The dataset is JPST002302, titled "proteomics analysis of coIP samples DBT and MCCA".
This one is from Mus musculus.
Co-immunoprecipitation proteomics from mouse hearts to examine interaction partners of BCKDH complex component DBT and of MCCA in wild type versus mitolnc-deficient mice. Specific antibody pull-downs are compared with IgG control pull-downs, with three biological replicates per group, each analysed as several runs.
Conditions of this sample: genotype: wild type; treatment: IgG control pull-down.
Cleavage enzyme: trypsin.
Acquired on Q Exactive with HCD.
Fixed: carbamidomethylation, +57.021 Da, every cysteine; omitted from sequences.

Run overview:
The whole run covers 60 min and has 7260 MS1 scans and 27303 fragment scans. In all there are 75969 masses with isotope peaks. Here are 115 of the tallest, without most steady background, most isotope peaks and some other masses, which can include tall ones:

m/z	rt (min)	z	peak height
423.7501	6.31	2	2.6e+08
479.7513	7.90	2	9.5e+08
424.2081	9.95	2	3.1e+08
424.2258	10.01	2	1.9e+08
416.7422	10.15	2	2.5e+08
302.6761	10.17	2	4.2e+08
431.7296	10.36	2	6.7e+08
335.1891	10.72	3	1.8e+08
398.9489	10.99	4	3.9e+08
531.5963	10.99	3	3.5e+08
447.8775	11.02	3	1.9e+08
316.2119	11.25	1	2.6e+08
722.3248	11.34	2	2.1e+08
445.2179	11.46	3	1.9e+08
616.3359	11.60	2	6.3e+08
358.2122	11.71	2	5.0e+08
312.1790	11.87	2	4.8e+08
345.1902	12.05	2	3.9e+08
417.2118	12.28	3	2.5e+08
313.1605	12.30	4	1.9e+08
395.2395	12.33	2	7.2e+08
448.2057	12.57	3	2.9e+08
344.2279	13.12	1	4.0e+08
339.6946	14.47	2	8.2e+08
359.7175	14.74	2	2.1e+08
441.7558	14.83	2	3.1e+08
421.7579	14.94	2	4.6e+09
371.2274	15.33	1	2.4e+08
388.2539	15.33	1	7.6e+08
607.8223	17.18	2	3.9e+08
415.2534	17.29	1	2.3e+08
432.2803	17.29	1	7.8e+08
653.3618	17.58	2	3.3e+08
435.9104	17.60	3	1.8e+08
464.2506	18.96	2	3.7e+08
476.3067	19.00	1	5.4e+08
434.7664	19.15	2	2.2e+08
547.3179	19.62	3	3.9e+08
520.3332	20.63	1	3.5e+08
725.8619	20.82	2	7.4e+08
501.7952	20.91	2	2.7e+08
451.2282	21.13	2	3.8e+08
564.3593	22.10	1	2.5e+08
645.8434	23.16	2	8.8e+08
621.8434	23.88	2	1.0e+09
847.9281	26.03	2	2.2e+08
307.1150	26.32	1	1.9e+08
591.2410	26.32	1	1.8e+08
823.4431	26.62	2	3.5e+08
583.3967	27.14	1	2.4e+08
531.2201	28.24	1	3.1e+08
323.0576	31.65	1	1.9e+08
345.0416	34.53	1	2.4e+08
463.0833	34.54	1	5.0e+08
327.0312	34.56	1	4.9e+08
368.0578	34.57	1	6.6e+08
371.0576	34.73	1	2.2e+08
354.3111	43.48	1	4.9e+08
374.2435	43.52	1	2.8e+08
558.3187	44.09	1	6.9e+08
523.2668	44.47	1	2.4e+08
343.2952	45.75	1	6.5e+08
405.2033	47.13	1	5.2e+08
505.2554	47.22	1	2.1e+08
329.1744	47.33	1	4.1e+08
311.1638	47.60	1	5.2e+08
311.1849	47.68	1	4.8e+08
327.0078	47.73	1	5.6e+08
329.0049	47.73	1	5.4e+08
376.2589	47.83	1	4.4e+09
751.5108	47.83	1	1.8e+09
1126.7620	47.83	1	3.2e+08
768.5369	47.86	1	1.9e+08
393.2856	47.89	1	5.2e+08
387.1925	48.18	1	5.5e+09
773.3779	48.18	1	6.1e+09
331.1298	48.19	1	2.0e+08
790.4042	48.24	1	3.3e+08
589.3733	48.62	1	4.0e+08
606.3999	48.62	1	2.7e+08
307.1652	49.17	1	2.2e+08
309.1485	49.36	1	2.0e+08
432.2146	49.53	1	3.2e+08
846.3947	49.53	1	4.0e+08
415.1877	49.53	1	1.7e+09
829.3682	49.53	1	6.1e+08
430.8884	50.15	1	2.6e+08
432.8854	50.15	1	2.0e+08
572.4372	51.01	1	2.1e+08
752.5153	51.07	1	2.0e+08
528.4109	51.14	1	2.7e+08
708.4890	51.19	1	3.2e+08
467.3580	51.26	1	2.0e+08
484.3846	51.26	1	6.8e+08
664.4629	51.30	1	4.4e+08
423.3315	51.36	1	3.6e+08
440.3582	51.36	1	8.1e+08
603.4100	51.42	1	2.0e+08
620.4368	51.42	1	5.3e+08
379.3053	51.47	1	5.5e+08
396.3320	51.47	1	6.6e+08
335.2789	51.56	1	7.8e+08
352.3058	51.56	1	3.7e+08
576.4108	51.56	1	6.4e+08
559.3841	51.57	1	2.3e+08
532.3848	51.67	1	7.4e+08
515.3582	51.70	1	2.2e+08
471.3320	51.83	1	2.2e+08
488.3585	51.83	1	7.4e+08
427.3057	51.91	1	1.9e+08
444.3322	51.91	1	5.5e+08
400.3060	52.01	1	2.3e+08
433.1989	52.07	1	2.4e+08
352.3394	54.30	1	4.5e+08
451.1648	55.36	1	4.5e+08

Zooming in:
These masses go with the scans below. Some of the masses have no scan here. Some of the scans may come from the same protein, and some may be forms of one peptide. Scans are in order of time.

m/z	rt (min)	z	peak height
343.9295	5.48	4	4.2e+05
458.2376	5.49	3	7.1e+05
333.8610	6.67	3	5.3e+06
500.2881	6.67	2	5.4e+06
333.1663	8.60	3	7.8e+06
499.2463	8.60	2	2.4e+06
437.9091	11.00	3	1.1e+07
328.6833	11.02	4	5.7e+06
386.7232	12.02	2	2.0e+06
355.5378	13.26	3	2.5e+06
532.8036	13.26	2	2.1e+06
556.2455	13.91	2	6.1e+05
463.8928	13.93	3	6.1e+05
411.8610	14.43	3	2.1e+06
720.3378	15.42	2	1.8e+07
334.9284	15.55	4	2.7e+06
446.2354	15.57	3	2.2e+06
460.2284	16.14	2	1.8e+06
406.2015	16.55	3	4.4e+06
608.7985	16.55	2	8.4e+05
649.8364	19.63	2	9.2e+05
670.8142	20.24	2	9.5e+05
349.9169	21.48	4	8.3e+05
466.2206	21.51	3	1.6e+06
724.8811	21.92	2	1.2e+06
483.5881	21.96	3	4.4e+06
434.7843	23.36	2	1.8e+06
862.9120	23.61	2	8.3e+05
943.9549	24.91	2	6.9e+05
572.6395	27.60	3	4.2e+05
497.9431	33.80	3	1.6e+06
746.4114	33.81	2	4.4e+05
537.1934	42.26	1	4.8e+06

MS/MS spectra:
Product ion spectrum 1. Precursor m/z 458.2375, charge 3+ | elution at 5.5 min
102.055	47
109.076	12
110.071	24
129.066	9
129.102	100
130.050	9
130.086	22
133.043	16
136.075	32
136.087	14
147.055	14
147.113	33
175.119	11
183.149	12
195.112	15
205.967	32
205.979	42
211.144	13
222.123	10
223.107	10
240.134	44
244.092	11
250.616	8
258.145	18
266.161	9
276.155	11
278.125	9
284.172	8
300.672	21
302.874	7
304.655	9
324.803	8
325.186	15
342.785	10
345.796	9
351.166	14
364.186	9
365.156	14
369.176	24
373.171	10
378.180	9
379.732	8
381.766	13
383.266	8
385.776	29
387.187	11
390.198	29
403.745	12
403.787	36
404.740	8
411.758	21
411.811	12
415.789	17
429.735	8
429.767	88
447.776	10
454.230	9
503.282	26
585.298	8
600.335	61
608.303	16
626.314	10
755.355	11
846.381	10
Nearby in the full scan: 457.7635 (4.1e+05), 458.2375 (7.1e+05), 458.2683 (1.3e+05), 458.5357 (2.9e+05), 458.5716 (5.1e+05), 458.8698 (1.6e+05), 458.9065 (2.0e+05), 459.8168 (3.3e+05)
Proposed peptide: EKEKEEPLNEK, probability 99%
Peak labels: y1-18 = 129.102; y5 = 600.335; a1 = 102.055; b2-18 = 240.134; y1 = 147.113; y3 = 390.198; y4 = 503.282; b3-18 = 369.176; y1-17 = 130.086; y5^2 = 300.672; b2 = 258.145; internal PLN = 325.186; b6-18 = 755.355; y2 = 276.155; b3 = 387.187; b5-18 = 626.314; y3-17 = 373.171; b6-18^2 = 378.180; internal EPLN = 454.230

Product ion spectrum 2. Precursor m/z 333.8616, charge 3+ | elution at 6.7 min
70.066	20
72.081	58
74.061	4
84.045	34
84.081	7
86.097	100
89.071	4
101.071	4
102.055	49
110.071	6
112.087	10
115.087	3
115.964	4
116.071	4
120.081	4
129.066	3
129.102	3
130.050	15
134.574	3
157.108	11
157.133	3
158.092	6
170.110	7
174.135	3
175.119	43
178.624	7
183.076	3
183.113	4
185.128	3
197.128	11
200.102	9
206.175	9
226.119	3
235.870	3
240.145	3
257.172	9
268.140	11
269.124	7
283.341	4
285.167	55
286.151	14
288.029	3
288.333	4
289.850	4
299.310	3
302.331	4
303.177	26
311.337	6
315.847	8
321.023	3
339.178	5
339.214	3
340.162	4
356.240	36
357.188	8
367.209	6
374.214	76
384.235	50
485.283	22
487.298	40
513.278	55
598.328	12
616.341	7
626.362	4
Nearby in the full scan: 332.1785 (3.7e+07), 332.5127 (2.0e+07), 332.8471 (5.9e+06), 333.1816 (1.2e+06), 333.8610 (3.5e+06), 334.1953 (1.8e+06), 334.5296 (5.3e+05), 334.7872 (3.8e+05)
Proposed peptide: RQVEIAQR, probability 99%
Peak labels: immonium L/I = 86.097; y3 = 374.214; immonium V = 72.081; b2 = 285.167; b4 = 513.278; b3 = 384.235; immonium E = 102.055; y1 = 175.119; y4 = 487.298; a3 = 356.240; immonium E-18 = 84.045; y2 = 303.177; a4 = 485.283; y2-17 = 286.151; y5-18 = 598.328; y1-18 = 157.108; b2-17 = 268.140; immonium R-17 = 112.087; internal AQ = 200.102; a2 = 257.172; y3-17 = 357.188; y5 = 616.341; b3-17 = 367.209; y1-17 = 158.092; b5 = 626.362; immonium Q = 101.071; internal IA-28 = 157.133; b2-17^2 = 134.574; internal IA = 185.128

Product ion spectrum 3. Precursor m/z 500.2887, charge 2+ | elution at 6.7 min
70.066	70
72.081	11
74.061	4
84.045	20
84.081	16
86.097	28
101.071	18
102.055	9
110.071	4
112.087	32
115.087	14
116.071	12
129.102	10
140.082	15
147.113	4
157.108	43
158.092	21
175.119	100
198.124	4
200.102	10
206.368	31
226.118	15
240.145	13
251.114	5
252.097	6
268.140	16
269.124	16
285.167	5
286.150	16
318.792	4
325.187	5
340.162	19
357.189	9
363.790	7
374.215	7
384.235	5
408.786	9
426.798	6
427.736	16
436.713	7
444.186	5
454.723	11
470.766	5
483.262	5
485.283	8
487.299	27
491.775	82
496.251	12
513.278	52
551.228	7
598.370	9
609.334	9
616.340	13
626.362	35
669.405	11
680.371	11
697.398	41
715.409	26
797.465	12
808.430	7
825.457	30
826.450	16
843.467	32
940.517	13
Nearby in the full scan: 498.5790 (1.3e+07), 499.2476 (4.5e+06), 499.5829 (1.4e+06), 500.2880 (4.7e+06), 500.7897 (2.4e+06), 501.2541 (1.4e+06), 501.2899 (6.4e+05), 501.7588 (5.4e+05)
Same neutral mass as scan 2, at another charge and at about the same time. Recurring here: scan 2's b2, b3, b4, b5, y1, y3, y4 and y5.
Proposed peptide: RQVEIAQR, probability 99%
Peak labels: y1 = 175.119; parent-17^2 = 491.775; b4 = 513.278; y1-18 = 157.108; b6 = 697.398; b5 = 626.362; y7 = 843.467; immonium R-17 = 112.087; b7 = 825.457; immonium L/I = 86.097; y4 = 487.299; y6 = 715.409; y1-17 = 158.092; immonium E-18 = 84.045; immonium Q = 101.071; b2-17 = 268.140; y2-17 = 286.150; y5 = 616.340; b4-17 = 496.251; a7 = 797.465; b6-17 = 680.371; a6 = 669.405; immonium V = 72.081; internal AQ = 200.102; y3-17 = 357.189; immonium E = 102.055; b5-17 = 609.334; a5 = 598.370; a4 = 485.283; b7-17 = 808.430; y3 = 374.215; b3 = 384.235; b2 = 285.167

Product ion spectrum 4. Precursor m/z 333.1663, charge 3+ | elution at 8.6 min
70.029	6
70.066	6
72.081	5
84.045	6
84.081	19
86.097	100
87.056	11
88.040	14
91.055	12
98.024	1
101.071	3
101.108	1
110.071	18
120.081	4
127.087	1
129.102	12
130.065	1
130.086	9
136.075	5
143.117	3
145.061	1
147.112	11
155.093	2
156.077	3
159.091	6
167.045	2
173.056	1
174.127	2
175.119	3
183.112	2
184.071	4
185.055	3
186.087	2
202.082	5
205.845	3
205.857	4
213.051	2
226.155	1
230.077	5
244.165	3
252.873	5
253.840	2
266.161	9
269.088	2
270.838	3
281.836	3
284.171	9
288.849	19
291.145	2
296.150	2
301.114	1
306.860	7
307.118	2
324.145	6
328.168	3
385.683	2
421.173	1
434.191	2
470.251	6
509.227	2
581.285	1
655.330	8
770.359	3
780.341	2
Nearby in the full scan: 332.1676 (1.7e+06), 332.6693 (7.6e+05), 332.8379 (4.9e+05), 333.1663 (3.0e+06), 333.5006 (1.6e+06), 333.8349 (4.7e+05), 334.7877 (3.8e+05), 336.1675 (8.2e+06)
Proposed peptide: INDGQWHK, probability 99%
Peak labels: immonium L/I = 86.097; immonium K-17 = 84.081; immonium H = 110.071; immonium D = 88.040; y1-18 = 129.102; immonium N = 87.056; y1 = 147.112; y2 = 284.171; y1-17 = 130.086; y2-18 = 266.161; y5 = 655.330; y3 = 470.251; internal WH = 324.145; immonium Q-17 = 84.045; immonium W = 159.091; internal ND = 230.077; internal ND-28 = 202.082; y6 = 770.359; immonium Q = 101.071; y5^2 = 328.168; internal GQ = 186.087; y7-17^2 = 434.191; y6^2 = 385.683; y4-17^2 = 291.145; internal GQWH = 509.227; internal WH-28 = 296.150; y4-17 = 581.285; internal DG-28 = 145.061; internal DGQ = 301.114; internal DG = 173.056; immonium K = 101.108

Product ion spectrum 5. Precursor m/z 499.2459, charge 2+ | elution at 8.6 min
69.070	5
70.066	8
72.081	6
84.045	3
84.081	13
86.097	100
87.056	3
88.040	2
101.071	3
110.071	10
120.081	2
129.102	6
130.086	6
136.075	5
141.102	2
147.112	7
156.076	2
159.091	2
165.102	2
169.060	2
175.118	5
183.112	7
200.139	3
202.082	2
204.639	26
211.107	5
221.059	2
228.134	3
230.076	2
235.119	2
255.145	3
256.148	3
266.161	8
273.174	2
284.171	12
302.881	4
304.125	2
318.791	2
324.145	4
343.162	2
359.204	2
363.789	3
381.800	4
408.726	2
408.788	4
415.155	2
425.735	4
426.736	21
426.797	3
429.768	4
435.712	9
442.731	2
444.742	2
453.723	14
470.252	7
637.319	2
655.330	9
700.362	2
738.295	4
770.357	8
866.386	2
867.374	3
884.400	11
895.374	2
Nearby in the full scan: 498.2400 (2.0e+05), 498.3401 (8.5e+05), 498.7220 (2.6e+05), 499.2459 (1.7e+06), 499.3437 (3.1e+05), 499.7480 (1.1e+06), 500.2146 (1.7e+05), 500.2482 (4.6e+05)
Same neutral mass as scan 4, in a different charge state and at about the same time. Recurring here: that scan's y1, y2, y3, y5 and y6.
Proposed peptide: INDGQWHK, probability 99%
Peak labels: immonium L/I = 86.097; immonium K-17 = 84.081; y2 = 284.171; y7 = 884.400; immonium H = 110.071; y5 = 655.330; y6 = 770.357; y2-18 = 266.161; y1 = 147.112; y3 = 470.252; y1-18 = 129.102; y1-17 = 130.086; b2-17 = 211.107; internal WH = 324.145; y7-17 = 867.374; b2 = 228.134; immonium Q-17 = 84.045; immonium N = 87.056; a2 = 200.139; immonium Q = 101.071; immonium W = 159.091; internal ND = 230.076; internal ND-28 = 202.082; internal NDGQ = 415.155; immonium D = 88.040; b3 = 343.162; y7-18 = 866.386

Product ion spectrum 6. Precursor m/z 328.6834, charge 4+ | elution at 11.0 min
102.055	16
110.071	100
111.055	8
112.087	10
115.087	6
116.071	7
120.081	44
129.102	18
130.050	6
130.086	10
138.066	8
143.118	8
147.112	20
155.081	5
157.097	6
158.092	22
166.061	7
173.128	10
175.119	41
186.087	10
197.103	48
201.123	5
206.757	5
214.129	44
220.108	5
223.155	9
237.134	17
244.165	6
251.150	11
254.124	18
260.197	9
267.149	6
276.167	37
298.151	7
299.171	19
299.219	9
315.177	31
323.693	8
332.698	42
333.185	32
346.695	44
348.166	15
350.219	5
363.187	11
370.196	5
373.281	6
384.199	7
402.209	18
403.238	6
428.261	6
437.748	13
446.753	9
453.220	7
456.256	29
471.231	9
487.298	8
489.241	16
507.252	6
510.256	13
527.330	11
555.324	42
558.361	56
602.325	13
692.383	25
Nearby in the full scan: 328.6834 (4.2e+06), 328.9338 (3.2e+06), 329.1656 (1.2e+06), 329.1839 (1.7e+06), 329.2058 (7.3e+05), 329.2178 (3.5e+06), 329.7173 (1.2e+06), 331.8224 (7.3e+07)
Proposed peptide: GRLEVHLSSGTR, probability 99%
Peak labels: immonium H = 110.071; b2-17 = 197.103; b6^2 = 346.695; b2 = 214.129; b5 = 555.324; y1 = 175.119; y2 = 276.167; y3 = 333.185; y3-18 = 315.177; b4 = 456.256; b6 = 692.383; y1-17 = 158.092; y4-18 = 402.209; internal VH = 237.134; y5-18 = 489.241; immonium E = 102.055; b8-18^2 = 437.748; y6-18 = 602.325; a5 = 527.330; internal HL = 251.150; internal LS-28 = 173.128; immonium R-17 = 112.087; internal HL-28 = 223.155; a3 = 299.219; b8^2 = 446.753; b7^2 = 403.238; a4 = 428.261; y5 = 507.252; internal VHL = 350.219; y7-18^2 = 370.196; internal LS = 201.123

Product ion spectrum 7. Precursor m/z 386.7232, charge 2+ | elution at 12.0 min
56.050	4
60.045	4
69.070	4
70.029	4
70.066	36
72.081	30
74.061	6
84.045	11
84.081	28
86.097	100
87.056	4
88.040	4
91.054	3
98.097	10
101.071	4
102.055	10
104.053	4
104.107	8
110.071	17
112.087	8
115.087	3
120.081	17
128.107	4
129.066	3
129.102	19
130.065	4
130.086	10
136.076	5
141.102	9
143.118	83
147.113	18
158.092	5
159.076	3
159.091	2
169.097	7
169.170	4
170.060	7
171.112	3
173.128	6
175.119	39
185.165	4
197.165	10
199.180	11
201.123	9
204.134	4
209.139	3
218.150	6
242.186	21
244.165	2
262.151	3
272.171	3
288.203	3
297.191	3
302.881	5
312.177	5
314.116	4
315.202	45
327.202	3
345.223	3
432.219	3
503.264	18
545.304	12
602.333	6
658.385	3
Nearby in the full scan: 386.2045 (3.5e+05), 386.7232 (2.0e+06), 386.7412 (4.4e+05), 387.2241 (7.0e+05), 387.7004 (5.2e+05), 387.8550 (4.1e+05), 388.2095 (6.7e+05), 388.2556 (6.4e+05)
Proposed peptide: [Acetyl]-KGVPMAK, probability 25%; K[Acetyl]GVPMAK, probability 15%; [Acetyl]-KGVMPAK, probability 15%
Peak labels (top candidate): a1 = 143.118; immonium P = 70.066; immonium V = 72.081; immonium K-17 = 84.081; y1-18 = 129.102; y1 = 147.113; y1-17 = 130.086; y2-17 = 201.123; y6 = 602.333; y2 = 218.150; immonium M = 104.053; b3 = 327.202; b1 = 171.112

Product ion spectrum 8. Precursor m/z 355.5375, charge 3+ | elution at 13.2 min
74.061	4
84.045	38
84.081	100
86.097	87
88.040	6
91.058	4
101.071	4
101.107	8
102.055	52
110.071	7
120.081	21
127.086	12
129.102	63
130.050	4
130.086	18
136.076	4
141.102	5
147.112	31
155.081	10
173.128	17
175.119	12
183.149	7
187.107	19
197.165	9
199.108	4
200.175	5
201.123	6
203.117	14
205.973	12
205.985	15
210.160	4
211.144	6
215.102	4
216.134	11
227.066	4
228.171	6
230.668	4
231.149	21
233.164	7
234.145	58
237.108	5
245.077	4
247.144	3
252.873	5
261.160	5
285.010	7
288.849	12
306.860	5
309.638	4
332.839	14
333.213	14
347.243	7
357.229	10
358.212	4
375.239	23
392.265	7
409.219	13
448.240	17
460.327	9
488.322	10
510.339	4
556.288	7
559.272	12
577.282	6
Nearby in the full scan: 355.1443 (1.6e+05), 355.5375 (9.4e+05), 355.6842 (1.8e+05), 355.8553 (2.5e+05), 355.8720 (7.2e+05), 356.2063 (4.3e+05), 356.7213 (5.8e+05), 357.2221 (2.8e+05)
Proposed peptide: KVFIEDVSK, probability 99%
Peak labels: immonium K-17 = 84.081; immonium L/I = 86.097; y1-18 = 129.102; y2 = 234.145; immonium E = 102.055; immonium E-18 = 84.045; y1 = 147.112; b3 = 375.239; immonium F = 120.081; y1-17 = 130.086; y4 = 448.240; y3 = 333.213; y5-18 = 559.272; y2-18 = 216.134; b4 = 488.322; b3-18 = 357.229; a4 = 460.327; a1 = 101.107; a3 = 347.243; y5 = 577.282; immonium D = 88.040; b2-17 = 211.144; b2 = 228.171; a2 = 200.175; b3-17 = 358.212; y1^2 = 74.061; b2-18 = 210.160

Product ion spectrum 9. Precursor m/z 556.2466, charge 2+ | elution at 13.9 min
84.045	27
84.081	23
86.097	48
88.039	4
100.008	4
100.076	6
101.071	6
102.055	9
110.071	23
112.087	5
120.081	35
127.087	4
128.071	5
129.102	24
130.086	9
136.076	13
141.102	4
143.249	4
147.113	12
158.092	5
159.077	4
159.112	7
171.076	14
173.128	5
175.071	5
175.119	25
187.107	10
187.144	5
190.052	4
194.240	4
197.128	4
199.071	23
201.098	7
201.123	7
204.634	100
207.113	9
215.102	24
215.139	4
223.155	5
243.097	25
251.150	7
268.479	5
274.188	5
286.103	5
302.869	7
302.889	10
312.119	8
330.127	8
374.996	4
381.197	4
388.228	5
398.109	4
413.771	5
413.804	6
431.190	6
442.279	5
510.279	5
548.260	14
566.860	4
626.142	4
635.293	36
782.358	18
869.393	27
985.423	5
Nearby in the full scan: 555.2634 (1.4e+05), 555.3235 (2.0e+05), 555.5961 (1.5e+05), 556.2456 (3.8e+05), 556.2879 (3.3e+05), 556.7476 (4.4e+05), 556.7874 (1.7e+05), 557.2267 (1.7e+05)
Proposed peptide: [Delta:H(2)C(2)]-TDSFSCNVR, probability 80%
Peak labels: y5 = 635.293; immonium F = 120.081; y7 = 869.393; b2 = 243.097; y1 = 175.119; a2 = 215.102; y6 = 782.358; y4 = 548.260; b3-18 = 312.119; b3 = 330.127; a1 = 100.076; y3 = 388.228; y1-17 = 158.092; b1 = 128.071; immonium R-17 = 112.087; y2 = 274.188; immonium D = 88.039

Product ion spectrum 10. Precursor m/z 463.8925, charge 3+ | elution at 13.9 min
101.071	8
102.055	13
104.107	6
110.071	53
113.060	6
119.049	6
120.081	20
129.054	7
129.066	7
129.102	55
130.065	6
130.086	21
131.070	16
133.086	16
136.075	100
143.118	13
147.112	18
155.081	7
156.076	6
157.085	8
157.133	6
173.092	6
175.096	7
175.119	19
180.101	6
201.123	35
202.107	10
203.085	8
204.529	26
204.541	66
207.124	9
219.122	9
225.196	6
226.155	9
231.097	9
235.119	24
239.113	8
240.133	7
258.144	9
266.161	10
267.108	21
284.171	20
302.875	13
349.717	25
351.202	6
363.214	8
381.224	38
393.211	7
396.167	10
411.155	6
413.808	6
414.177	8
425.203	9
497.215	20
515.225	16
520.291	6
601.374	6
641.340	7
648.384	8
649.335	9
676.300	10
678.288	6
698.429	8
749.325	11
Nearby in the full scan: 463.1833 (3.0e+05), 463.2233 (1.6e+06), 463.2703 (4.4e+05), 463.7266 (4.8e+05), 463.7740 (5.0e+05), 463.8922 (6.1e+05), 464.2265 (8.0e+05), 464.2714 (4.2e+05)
Proposed peptide: HEFTYALM[Oxidation]PHK, probability 99%
Peak labels: immonium Y = 136.075; y1-18 = 129.102; immonium H = 110.071; y3 = 381.224; y1-17 = 130.086; b2 = 267.108; b4-18 = 497.215; y2 = 284.171; immonium F = 120.081; y1 = 147.112; b4 = 515.225; immonium E = 102.055; b6 = 749.325; b3-18 = 396.167; y2-18 = 266.161; b3 = 414.177; a2 = 239.113; y3-18 = 363.214; y6-64 = 648.384; y5 = 641.340; b5 = 678.288

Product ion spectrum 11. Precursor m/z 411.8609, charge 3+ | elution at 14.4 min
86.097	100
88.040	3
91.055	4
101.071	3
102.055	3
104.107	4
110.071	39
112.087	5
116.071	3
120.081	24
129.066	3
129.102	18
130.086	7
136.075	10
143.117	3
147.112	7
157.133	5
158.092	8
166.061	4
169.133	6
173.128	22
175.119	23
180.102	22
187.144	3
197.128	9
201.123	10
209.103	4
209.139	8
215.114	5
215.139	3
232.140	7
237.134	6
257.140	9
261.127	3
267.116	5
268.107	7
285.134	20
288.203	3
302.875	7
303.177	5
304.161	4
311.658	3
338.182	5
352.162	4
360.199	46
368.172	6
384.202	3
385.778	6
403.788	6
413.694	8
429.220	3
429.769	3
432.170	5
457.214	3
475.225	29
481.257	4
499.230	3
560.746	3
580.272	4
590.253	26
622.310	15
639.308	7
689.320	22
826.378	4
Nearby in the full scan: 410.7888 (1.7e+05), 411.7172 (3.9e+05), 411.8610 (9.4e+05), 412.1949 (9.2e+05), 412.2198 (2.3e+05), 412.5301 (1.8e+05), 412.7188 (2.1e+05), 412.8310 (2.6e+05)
Proposed peptide: LM[Oxidation]FHVDN[Deamidated]GAGR, probability 99%
Peak labels: immonium L/I = 86.097; y4 = 360.199; immonium H = 110.071; y5 = 475.225; y6 = 590.253; immonium F = 120.081; y1 = 175.119; y7 = 689.320; internal FH = 285.134; internal FH-28 = 257.140; b2-64 = 197.128; y8^2 = 413.694; internal HV-28 = 209.139; y1-17 = 158.092; y2 = 232.140; internal HV = 237.134; y2-17 = 215.114; immonium R-17 = 112.087; internal M[Oxidation]FH = 432.170; y3 = 303.177; y8 = 826.378; b4-64 = 481.257; internal HVD = 352.162; b2 = 261.127; y10^2 = 560.746; internal FHV = 384.202; internal FHVD = 499.230; internal GA-28 = 101.071; internal GA = 129.066; immonium D = 88.040

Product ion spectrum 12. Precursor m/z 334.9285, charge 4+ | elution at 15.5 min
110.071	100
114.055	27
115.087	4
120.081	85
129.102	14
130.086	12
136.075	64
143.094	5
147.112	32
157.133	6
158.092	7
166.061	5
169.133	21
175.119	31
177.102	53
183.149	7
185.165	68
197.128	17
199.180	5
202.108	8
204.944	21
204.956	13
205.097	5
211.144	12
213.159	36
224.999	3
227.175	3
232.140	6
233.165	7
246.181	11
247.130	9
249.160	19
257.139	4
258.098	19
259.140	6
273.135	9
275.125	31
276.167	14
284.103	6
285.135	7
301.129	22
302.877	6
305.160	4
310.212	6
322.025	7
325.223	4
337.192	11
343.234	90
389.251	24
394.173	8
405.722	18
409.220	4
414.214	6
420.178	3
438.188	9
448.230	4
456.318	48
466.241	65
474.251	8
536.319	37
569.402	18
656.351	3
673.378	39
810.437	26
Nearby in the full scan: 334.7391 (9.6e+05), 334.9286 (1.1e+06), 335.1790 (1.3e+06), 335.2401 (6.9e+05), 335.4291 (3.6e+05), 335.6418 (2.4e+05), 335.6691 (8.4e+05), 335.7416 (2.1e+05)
Proposed peptide: [Acetyl]-ALYHHHFITR, probability 99%
Peak labels: immonium H = 110.071; immonium F = 120.081; immonium Y = 136.075; y5 = 673.378; y4 = 536.319; y1 = 175.119; b1 = 114.055; y6 = 810.437; y3 = 389.251; y6^2 = 405.722; y2 = 276.167; y5^2 = 337.192; internal YHH = 438.188; y7^2 = 474.251; y1-17 = 158.092; internal LYH = 414.214; y2-17 = 259.140; y5-17 = 656.351

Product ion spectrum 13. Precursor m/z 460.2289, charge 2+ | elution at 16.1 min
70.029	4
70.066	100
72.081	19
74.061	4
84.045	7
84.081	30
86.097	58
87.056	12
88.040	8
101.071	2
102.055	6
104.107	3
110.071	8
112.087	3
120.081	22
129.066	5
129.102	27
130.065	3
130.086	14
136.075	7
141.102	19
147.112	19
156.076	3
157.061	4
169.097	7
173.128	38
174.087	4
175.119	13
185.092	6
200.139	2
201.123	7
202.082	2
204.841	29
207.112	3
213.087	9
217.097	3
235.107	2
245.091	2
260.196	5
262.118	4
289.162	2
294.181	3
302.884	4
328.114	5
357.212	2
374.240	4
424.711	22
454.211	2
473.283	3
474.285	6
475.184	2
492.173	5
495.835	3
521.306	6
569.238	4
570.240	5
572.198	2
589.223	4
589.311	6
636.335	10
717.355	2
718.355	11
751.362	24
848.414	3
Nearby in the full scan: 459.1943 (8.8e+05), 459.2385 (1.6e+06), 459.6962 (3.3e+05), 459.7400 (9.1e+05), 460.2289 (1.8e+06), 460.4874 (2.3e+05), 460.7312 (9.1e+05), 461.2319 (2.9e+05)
Proposed peptide: APN[Deamidated]DFNLK, probability 99%
Peak labels: immonium P = 70.066; immonium L/I = 86.097; immonium K-17 = 84.081; y1-18 = 129.102; y6 = 751.362; immonium F = 120.081; y7^2 = 424.711; y1 = 147.112; a2 = 141.102; y1-17 = 130.086; immonium N = 87.056; y5 = 636.335; internal PN[Deamidated] = 213.087; immonium D = 88.040; b2 = 169.097; y4 = 521.306; internal PN[Deamidated]-28 = 185.092; internal PN[Deamidated]D = 328.114; y2 = 260.196; internal N[Deamidated]DFN = 492.173; y3 = 374.240; internal FN = 262.118; internal PN[Deamidated]DFN = 589.223; y7 = 848.414; y3-17 = 357.212; internal PN[Deamidated]DF = 475.184

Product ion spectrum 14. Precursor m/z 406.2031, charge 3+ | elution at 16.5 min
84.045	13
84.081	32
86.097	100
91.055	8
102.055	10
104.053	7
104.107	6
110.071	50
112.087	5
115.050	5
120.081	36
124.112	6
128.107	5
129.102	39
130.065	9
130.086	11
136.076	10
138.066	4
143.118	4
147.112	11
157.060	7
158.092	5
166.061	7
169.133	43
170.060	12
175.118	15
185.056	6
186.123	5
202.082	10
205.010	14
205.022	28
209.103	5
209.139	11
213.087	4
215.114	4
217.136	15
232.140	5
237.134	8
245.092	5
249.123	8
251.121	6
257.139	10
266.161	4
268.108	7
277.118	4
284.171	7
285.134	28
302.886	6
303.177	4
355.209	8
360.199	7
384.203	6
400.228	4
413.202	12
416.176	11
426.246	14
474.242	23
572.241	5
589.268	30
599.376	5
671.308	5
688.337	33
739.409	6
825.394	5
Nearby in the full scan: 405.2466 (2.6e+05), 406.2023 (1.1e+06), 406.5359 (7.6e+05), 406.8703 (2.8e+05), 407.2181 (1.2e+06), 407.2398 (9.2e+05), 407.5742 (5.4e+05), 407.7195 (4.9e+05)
Compared with scan 11, the neutral mass is about 16.97 Da lighter. The peaks in common include that scan's y1, y2, y3 and y4.
Proposed peptide: LMFHVDNGAGR, probability 99%
Peak labels: immonium L/I = 86.097; immonium H = 110.071; immonium F = 120.081; y7 = 688.337; y6 = 589.268; internal FH = 285.134; y5 = 474.242; y1 = 175.118; a2 = 217.136; y8^2 = 413.202; internal HV-28 = 209.139; internal MFH = 416.176; internal FH-28 = 257.139; internal HV = 237.134; y4 = 360.199; immonium M = 104.053; internal FHV = 384.203; immonium R-17 = 112.087; y2 = 232.140; y1-17 = 158.092; y7-17 = 671.308; y8 = 825.394; y6-17 = 572.241; y2-17 = 215.114; y3 = 303.177

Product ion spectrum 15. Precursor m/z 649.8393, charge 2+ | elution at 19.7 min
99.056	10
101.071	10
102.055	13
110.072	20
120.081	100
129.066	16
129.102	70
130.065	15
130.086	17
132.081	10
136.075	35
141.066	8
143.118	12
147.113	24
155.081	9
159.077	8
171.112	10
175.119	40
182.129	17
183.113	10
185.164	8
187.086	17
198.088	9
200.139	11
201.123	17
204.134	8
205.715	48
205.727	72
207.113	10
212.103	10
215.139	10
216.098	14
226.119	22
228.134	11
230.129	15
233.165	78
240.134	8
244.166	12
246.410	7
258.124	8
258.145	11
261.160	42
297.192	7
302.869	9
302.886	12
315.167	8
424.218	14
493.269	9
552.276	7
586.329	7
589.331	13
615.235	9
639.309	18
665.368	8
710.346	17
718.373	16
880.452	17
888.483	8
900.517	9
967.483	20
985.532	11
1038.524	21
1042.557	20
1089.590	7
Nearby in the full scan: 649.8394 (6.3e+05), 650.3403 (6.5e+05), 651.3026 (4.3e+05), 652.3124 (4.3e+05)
Proposed peptide: IFASGLASGANYK, probability 99%
Peak labels: immonium F = 120.081; a2 = 233.165; y1-18 = 129.102; b2 = 261.160; immonium Y = 136.075; y1 = 147.113; y11 = 1038.524; y10 = 967.483; y6 = 639.309; y7 = 710.346; y1-17 = 130.086; y9 = 880.452; internal ASG = 216.098; y3 = 424.218; b6 = 589.331; internal SGL = 258.145; internal ASG-18 = 198.088; internal SGL-18 = 240.134; y5 = 552.276

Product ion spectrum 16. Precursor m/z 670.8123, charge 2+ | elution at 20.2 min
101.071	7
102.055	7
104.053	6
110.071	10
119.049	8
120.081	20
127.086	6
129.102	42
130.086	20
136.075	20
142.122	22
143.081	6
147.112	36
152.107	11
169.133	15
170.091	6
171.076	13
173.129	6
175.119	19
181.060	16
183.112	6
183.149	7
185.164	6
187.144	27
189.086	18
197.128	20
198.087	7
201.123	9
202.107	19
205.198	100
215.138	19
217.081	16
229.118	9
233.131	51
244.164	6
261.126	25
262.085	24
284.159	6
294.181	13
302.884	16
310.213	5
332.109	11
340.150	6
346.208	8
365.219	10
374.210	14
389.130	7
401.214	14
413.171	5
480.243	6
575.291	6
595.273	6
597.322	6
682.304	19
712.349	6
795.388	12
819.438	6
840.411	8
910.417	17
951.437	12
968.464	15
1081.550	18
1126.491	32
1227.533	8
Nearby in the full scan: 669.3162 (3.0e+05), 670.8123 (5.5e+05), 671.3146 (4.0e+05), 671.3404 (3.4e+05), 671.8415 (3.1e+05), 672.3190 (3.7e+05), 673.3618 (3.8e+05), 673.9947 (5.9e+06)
Proposed peptide: LTSEDLSDDAFK, probability 99%
Peak labels: y1-18 = 129.102; y1 = 147.112; y10 = 1126.491; a2 = 187.144; b2-18 = 197.128; immonium F = 120.081; y1-17 = 130.086; y6 = 682.304; b2 = 215.138; y8 = 910.417; y2 = 294.181; y7 = 795.388; internal SED = 332.109; y3 = 365.219; y11 = 1227.533; immonium E = 102.055; internal SDDA = 389.130; y5 = 595.273; y4 = 480.243; b3-18 = 284.159
Likely interfering peptide: M[Oxidation]LLQQDLSSYK/2 at m/z 671.34, with b2 = 261.126; b3 = 374.210; y5 = 597.322; y6 = 712.349; y7 = 840.411; y8 = 968.464; y9 = 1081.550

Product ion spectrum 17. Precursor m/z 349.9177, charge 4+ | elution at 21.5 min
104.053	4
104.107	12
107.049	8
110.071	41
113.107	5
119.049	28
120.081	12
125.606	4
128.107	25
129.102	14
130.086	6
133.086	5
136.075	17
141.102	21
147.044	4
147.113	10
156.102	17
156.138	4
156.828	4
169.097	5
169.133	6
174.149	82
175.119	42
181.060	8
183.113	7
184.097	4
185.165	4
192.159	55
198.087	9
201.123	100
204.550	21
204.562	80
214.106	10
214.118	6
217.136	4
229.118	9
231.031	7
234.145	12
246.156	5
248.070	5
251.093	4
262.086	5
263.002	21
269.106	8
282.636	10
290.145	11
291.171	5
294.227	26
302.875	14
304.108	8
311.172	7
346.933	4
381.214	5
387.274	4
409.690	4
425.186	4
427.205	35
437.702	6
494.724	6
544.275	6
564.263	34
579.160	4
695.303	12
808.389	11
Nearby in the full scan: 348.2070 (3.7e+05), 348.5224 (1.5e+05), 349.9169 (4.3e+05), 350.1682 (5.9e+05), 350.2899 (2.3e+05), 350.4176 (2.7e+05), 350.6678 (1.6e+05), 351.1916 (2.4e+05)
Proposed peptide: DIVNM[Oxidation]LMHHDR, probability 98%
Peak labels: a2 = 201.123; y1 = 175.119; immonium H = 110.071; y3 = 427.205; y4 = 564.263; y5 = 695.303; y6 = 808.389; y2 = 290.145; y3^2 = 214.106; y4^2 = 282.636; b2 = 229.118; immonium M = 104.053

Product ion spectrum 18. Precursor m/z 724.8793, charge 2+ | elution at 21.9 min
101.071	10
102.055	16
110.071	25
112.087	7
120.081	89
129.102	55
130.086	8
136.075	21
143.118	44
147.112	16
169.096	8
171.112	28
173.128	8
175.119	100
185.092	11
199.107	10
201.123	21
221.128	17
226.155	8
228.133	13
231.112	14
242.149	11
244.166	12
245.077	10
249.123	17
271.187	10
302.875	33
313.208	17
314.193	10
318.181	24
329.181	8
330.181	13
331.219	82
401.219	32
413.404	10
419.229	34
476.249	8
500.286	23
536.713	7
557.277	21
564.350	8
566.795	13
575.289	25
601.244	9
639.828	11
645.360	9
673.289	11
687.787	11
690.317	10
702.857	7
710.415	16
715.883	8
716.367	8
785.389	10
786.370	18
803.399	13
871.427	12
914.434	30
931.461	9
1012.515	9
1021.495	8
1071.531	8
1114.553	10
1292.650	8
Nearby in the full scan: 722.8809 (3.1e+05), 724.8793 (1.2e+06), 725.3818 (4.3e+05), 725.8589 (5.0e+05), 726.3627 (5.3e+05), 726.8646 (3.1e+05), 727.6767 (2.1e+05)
Proposed peptide: GIFTVQIDEDRR, probability 99%
Peak labels: y1 = 175.119; immonium F = 120.081; y2 = 331.219; a2 = 143.118; b4 = 419.229; b4-18 = 401.219; y7-17 = 914.434; b2 = 171.112; y4 = 575.289; b3 = 318.181; b5-18 = 500.286; internal TV = 201.123; y4-18 = 557.277; y6-17 = 786.370; y2-18 = 313.208; internal FT = 249.123; internal FT-28 = 221.128; immonium E = 102.055; internal FT-18 = 231.112; internal VQ = 228.133; y6 = 803.399; internal QI = 242.149; y5-17 = 673.289; y10^2 = 639.828; y9-17 = 1114.553; y6-18 = 785.389; immonium Q = 101.071; y2-17 = 314.193; y5 = 690.317; internal DE = 245.077; y7 = 931.461; y8-18 = 1012.515; internal TVQ = 329.181; internal TV-28 = 173.128; parent-17^2 = 716.367; internal FTVQ = 476.249; immonium R-17 = 112.087

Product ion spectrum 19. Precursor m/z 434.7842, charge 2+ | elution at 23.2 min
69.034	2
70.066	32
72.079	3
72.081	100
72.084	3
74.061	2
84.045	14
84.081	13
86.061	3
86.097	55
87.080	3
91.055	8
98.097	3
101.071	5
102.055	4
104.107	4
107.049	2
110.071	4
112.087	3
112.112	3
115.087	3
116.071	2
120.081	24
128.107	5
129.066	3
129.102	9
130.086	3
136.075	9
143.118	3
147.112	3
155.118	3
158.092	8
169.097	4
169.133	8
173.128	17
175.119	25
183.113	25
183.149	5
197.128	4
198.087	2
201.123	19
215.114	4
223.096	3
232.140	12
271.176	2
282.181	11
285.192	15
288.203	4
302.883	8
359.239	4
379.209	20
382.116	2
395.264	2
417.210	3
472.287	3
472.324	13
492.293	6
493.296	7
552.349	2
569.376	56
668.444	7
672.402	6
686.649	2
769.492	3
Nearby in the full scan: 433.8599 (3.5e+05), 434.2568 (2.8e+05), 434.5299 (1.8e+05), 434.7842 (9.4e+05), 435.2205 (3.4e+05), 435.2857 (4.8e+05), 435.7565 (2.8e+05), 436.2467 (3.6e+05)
Proposed peptide: VTVPALLR, probability 99%
Peak labels: immonium V = 72.081; y5 = 569.376; immonium L/I = 86.097; immonium P = 70.066; b2-18 = 183.113; y1 = 175.119; b2 = 201.123; a2 = 173.128; y5^2 = 285.192; y4 = 472.324; b3-18 = 282.181; y1-17 = 158.092; internal VP-28 = 169.133; y6 = 668.444; y2 = 288.203; internal VP = 197.128; internal PA = 169.097; y7 = 769.492; immonium R-17 = 112.087; y2-17 = 271.176; immonium T = 74.061; y5-17 = 552.349; internal PALL = 395.264

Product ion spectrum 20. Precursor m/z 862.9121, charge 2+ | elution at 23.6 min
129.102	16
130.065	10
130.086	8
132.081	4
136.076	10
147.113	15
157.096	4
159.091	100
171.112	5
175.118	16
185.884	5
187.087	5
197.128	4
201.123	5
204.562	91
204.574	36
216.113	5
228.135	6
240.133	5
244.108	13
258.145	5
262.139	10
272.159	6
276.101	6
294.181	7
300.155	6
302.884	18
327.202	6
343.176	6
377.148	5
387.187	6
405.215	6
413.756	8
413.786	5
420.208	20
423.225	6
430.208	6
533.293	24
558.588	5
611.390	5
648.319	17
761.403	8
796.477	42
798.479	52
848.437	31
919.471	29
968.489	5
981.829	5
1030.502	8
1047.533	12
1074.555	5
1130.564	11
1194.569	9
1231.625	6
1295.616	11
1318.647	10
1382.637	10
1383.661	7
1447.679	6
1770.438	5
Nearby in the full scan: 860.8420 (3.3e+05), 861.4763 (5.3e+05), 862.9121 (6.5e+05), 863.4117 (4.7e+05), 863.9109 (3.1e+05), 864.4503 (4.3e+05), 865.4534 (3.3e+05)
Proposed peptide: VGWSTM[Oxidation]QASLDLGTDK, probability 99%
Peak labels: immonium W = 159.091; y8 = 848.437; y9 = 919.471; y5 = 533.293; y4 = 420.208; y6 = 648.319; a2 = 129.102; y1 = 147.113; internal GW = 244.108; y10 = 1047.533; y12 = 1295.616; y11-64 = 1130.564; y13 = 1382.637; y13-64 = 1318.647; y2 = 262.139; y11 = 1194.569; y1-17 = 130.086; y10-17 = 1030.502; y7 = 761.403; internal ASLD = 387.187; b3 = 343.176; b4 = 430.208; internal M[Oxidation]Q = 276.101; internal ASL = 272.159; internal TM[Oxidation]Q = 377.148; internal LG = 171.112; internal GW-28 = 216.113; internal SL = 201.123; b2 = 157.096

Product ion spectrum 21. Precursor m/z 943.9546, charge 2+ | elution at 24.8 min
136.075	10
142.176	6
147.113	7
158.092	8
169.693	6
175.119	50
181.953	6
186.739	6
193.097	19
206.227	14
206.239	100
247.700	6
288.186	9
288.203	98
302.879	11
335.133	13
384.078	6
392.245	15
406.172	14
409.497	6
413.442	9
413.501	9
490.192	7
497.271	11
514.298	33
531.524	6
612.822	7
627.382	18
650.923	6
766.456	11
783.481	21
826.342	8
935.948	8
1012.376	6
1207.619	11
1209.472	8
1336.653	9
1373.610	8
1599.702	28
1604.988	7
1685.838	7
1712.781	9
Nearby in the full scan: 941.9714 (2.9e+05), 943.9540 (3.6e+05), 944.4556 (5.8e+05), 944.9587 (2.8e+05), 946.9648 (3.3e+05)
Proposed peptide: GYNAQEYYDRIPELR, probability 99%
Peak labels: y2 = 288.203; y1 = 175.119; y4 = 514.298; b13 = 1599.702; y6 = 783.481; a2 = 193.097; y5 = 627.382; b4 = 406.172; b3 = 335.133; y6-17 = 766.456; y4-17 = 497.271; y9-17 = 1207.619; immonium Y = 136.075; y10-17 = 1336.653; b14 = 1712.781; b11 = 1373.610; y1-17 = 158.092; b7 = 826.342; y9^2 = 612.822

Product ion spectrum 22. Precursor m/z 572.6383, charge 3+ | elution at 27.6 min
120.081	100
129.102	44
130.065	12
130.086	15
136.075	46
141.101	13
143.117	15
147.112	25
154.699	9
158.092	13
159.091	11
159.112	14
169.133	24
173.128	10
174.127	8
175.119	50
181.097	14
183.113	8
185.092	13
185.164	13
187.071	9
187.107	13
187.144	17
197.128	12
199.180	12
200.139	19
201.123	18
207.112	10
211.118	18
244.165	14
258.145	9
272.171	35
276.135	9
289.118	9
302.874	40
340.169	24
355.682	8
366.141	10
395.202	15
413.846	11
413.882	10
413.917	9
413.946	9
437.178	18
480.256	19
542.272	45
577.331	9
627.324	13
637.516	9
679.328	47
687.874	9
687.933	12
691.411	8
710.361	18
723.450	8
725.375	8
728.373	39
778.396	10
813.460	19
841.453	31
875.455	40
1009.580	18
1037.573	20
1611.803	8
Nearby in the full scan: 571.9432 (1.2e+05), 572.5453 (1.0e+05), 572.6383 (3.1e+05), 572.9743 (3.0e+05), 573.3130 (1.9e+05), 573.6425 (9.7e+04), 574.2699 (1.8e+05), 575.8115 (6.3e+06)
Proposed peptide: [Delta:H(2)C(2)]-ARPEFTLPVHFYGR, probability 40%
Peak labels: immonium F = 120.081; y1 = 175.119; y5 = 679.328; immonium Y = 136.075; y4 = 542.272; y7 = 875.455; b6 = 728.373; b7 = 841.453; internal PV-28 = 169.133; y5^2 = 340.169; b9 = 1037.573; a7 = 813.460; b4 = 480.256; a9 = 1009.580; b6-18 = 710.361; y3 = 395.202; y1-17 = 158.092; b5 = 627.324; internal PV = 197.128; y6 = 778.396; b6-18^2 = 355.682

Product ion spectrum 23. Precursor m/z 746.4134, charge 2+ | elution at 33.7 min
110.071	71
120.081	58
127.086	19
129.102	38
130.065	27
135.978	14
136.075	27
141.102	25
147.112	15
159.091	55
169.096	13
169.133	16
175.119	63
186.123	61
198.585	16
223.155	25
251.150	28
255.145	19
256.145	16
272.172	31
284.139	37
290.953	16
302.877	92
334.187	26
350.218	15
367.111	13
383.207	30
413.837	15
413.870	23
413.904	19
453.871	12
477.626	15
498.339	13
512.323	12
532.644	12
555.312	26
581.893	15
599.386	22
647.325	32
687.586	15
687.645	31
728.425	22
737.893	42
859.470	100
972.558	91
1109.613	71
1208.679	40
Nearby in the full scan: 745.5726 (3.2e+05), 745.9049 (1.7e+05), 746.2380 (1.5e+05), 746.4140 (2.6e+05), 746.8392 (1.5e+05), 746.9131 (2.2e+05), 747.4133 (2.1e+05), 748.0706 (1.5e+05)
Proposed peptide: WPVHLMETLLPR, probability 99%
Peak labels: y7 = 859.470; y8 = 972.558; immonium H = 110.071; y9 = 1109.613; y1 = 175.119; immonium W = 159.091; parent-17^2 = 737.893; y10 = 1208.679; b2 = 284.139; y2 = 272.172; b3 = 383.207; internal HL = 251.150; internal PVH = 334.187; y9^2 = 555.312; internal HL-28 = 223.155; y5 = 599.386; y6 = 728.425; y2-17 = 255.145; a2 = 256.145; internal VHL = 350.218; y4 = 498.339

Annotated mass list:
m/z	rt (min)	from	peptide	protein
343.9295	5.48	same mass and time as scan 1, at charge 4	EKEKEEPLNEK	Afg3l2
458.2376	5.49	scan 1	EKEKEEPLNEK	Afg3l2
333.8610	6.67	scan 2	RQVEIAQR	Ass1
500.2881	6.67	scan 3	RQVEIAQR	Ass1
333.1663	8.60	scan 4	INDGQWHK	Lama2
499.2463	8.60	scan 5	INDGQWHK	Lama2
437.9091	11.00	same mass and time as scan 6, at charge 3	GRLEVHLSSGTR	Lama2
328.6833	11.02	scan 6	GRLEVHLSSGTR	Lama2
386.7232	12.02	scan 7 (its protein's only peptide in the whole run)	[Acetyl]-KGVPMAK (only a guess)	Mrps35, if the peptide is right (rests on one peptide)
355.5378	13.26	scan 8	KVFIEDVSK	Ass1
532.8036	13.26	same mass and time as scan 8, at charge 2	KVFIEDVSK	Ass1
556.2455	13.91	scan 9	[Delta:H(2)C(2)]-TDSFSCNVR (uncertain)	Ighg, if the peptide is right
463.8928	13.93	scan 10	HEFTYALM[Oxidation]PHK	Man2c1
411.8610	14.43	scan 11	LM[Oxidation]FHVDN[Deamidated]GAGR	Lama2
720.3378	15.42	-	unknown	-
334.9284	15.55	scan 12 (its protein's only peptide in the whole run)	[Acetyl]-ALYHHHFITR	Ilf3 (rests on one peptide)
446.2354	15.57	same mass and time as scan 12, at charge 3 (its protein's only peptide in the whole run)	[Acetyl]-ALYHHHFITR	Ilf3 (rests on one peptide)
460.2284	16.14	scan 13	APN[Deamidated]DFNLK	Pygm
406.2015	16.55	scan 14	LMFHVDNGAGR	Lama2
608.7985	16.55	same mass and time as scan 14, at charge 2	LMFHVDNGAGR	Lama2
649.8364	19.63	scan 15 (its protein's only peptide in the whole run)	IFASGLASGANYK	Rasip1 (rests on one peptide)
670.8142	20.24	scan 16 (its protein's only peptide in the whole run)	LTSEDLSDDAFK	Dmgdh (rests on one peptide)
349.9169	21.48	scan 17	DIVNM[Oxidation]LMHHDR	Pygm
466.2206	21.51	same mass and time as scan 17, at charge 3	DIVNM[Oxidation]LMHHDR	Pygm
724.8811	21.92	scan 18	GIFTVQIDEDRR	Lama2
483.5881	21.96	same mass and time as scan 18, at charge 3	GIFTVQIDEDRR	Lama2
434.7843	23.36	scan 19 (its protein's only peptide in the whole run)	VTVPALLR	Acy3 (rests on one peptide)
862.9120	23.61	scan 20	VGWSTM[Oxidation]QASLDLGTDK	Ddx1
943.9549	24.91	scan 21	GYNAQEYYDRIPELR	Pygm
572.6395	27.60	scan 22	[Delta:H(2)C(2)]-ARPEFTLPVHFYGR (only a guess)	Pygm, if the peptide is right
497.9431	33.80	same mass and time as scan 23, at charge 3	WPVHLMETLLPR	Pygm
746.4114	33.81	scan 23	WPVHLMETLLPR	Pygm
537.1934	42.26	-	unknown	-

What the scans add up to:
- Scans 2, 3 and 8: 2 peptides of Argininosuccinate synthase (Ass1, P16460). These scans cover residues 58-66 and 101-108 of its 412 residues.
- Scans 4, 5, 6, 11, 14 and 18: 4 peptides of Laminin subunit alpha-2 (Lama2, Q60675). These scans cover residues 2589-2600, 2629-2640, 2838-2845 and 2993-3003 of its 3118 residues.
- Scans 13, 17, 21 and 23: 4 peptides of Glycogen phosphorylase, muscle form (Pygm, Q9WUB3). These scans cover residues 249-256, 388-399, 726-740 and 761-771 of its 842 residues. Scan 22 may belong here too.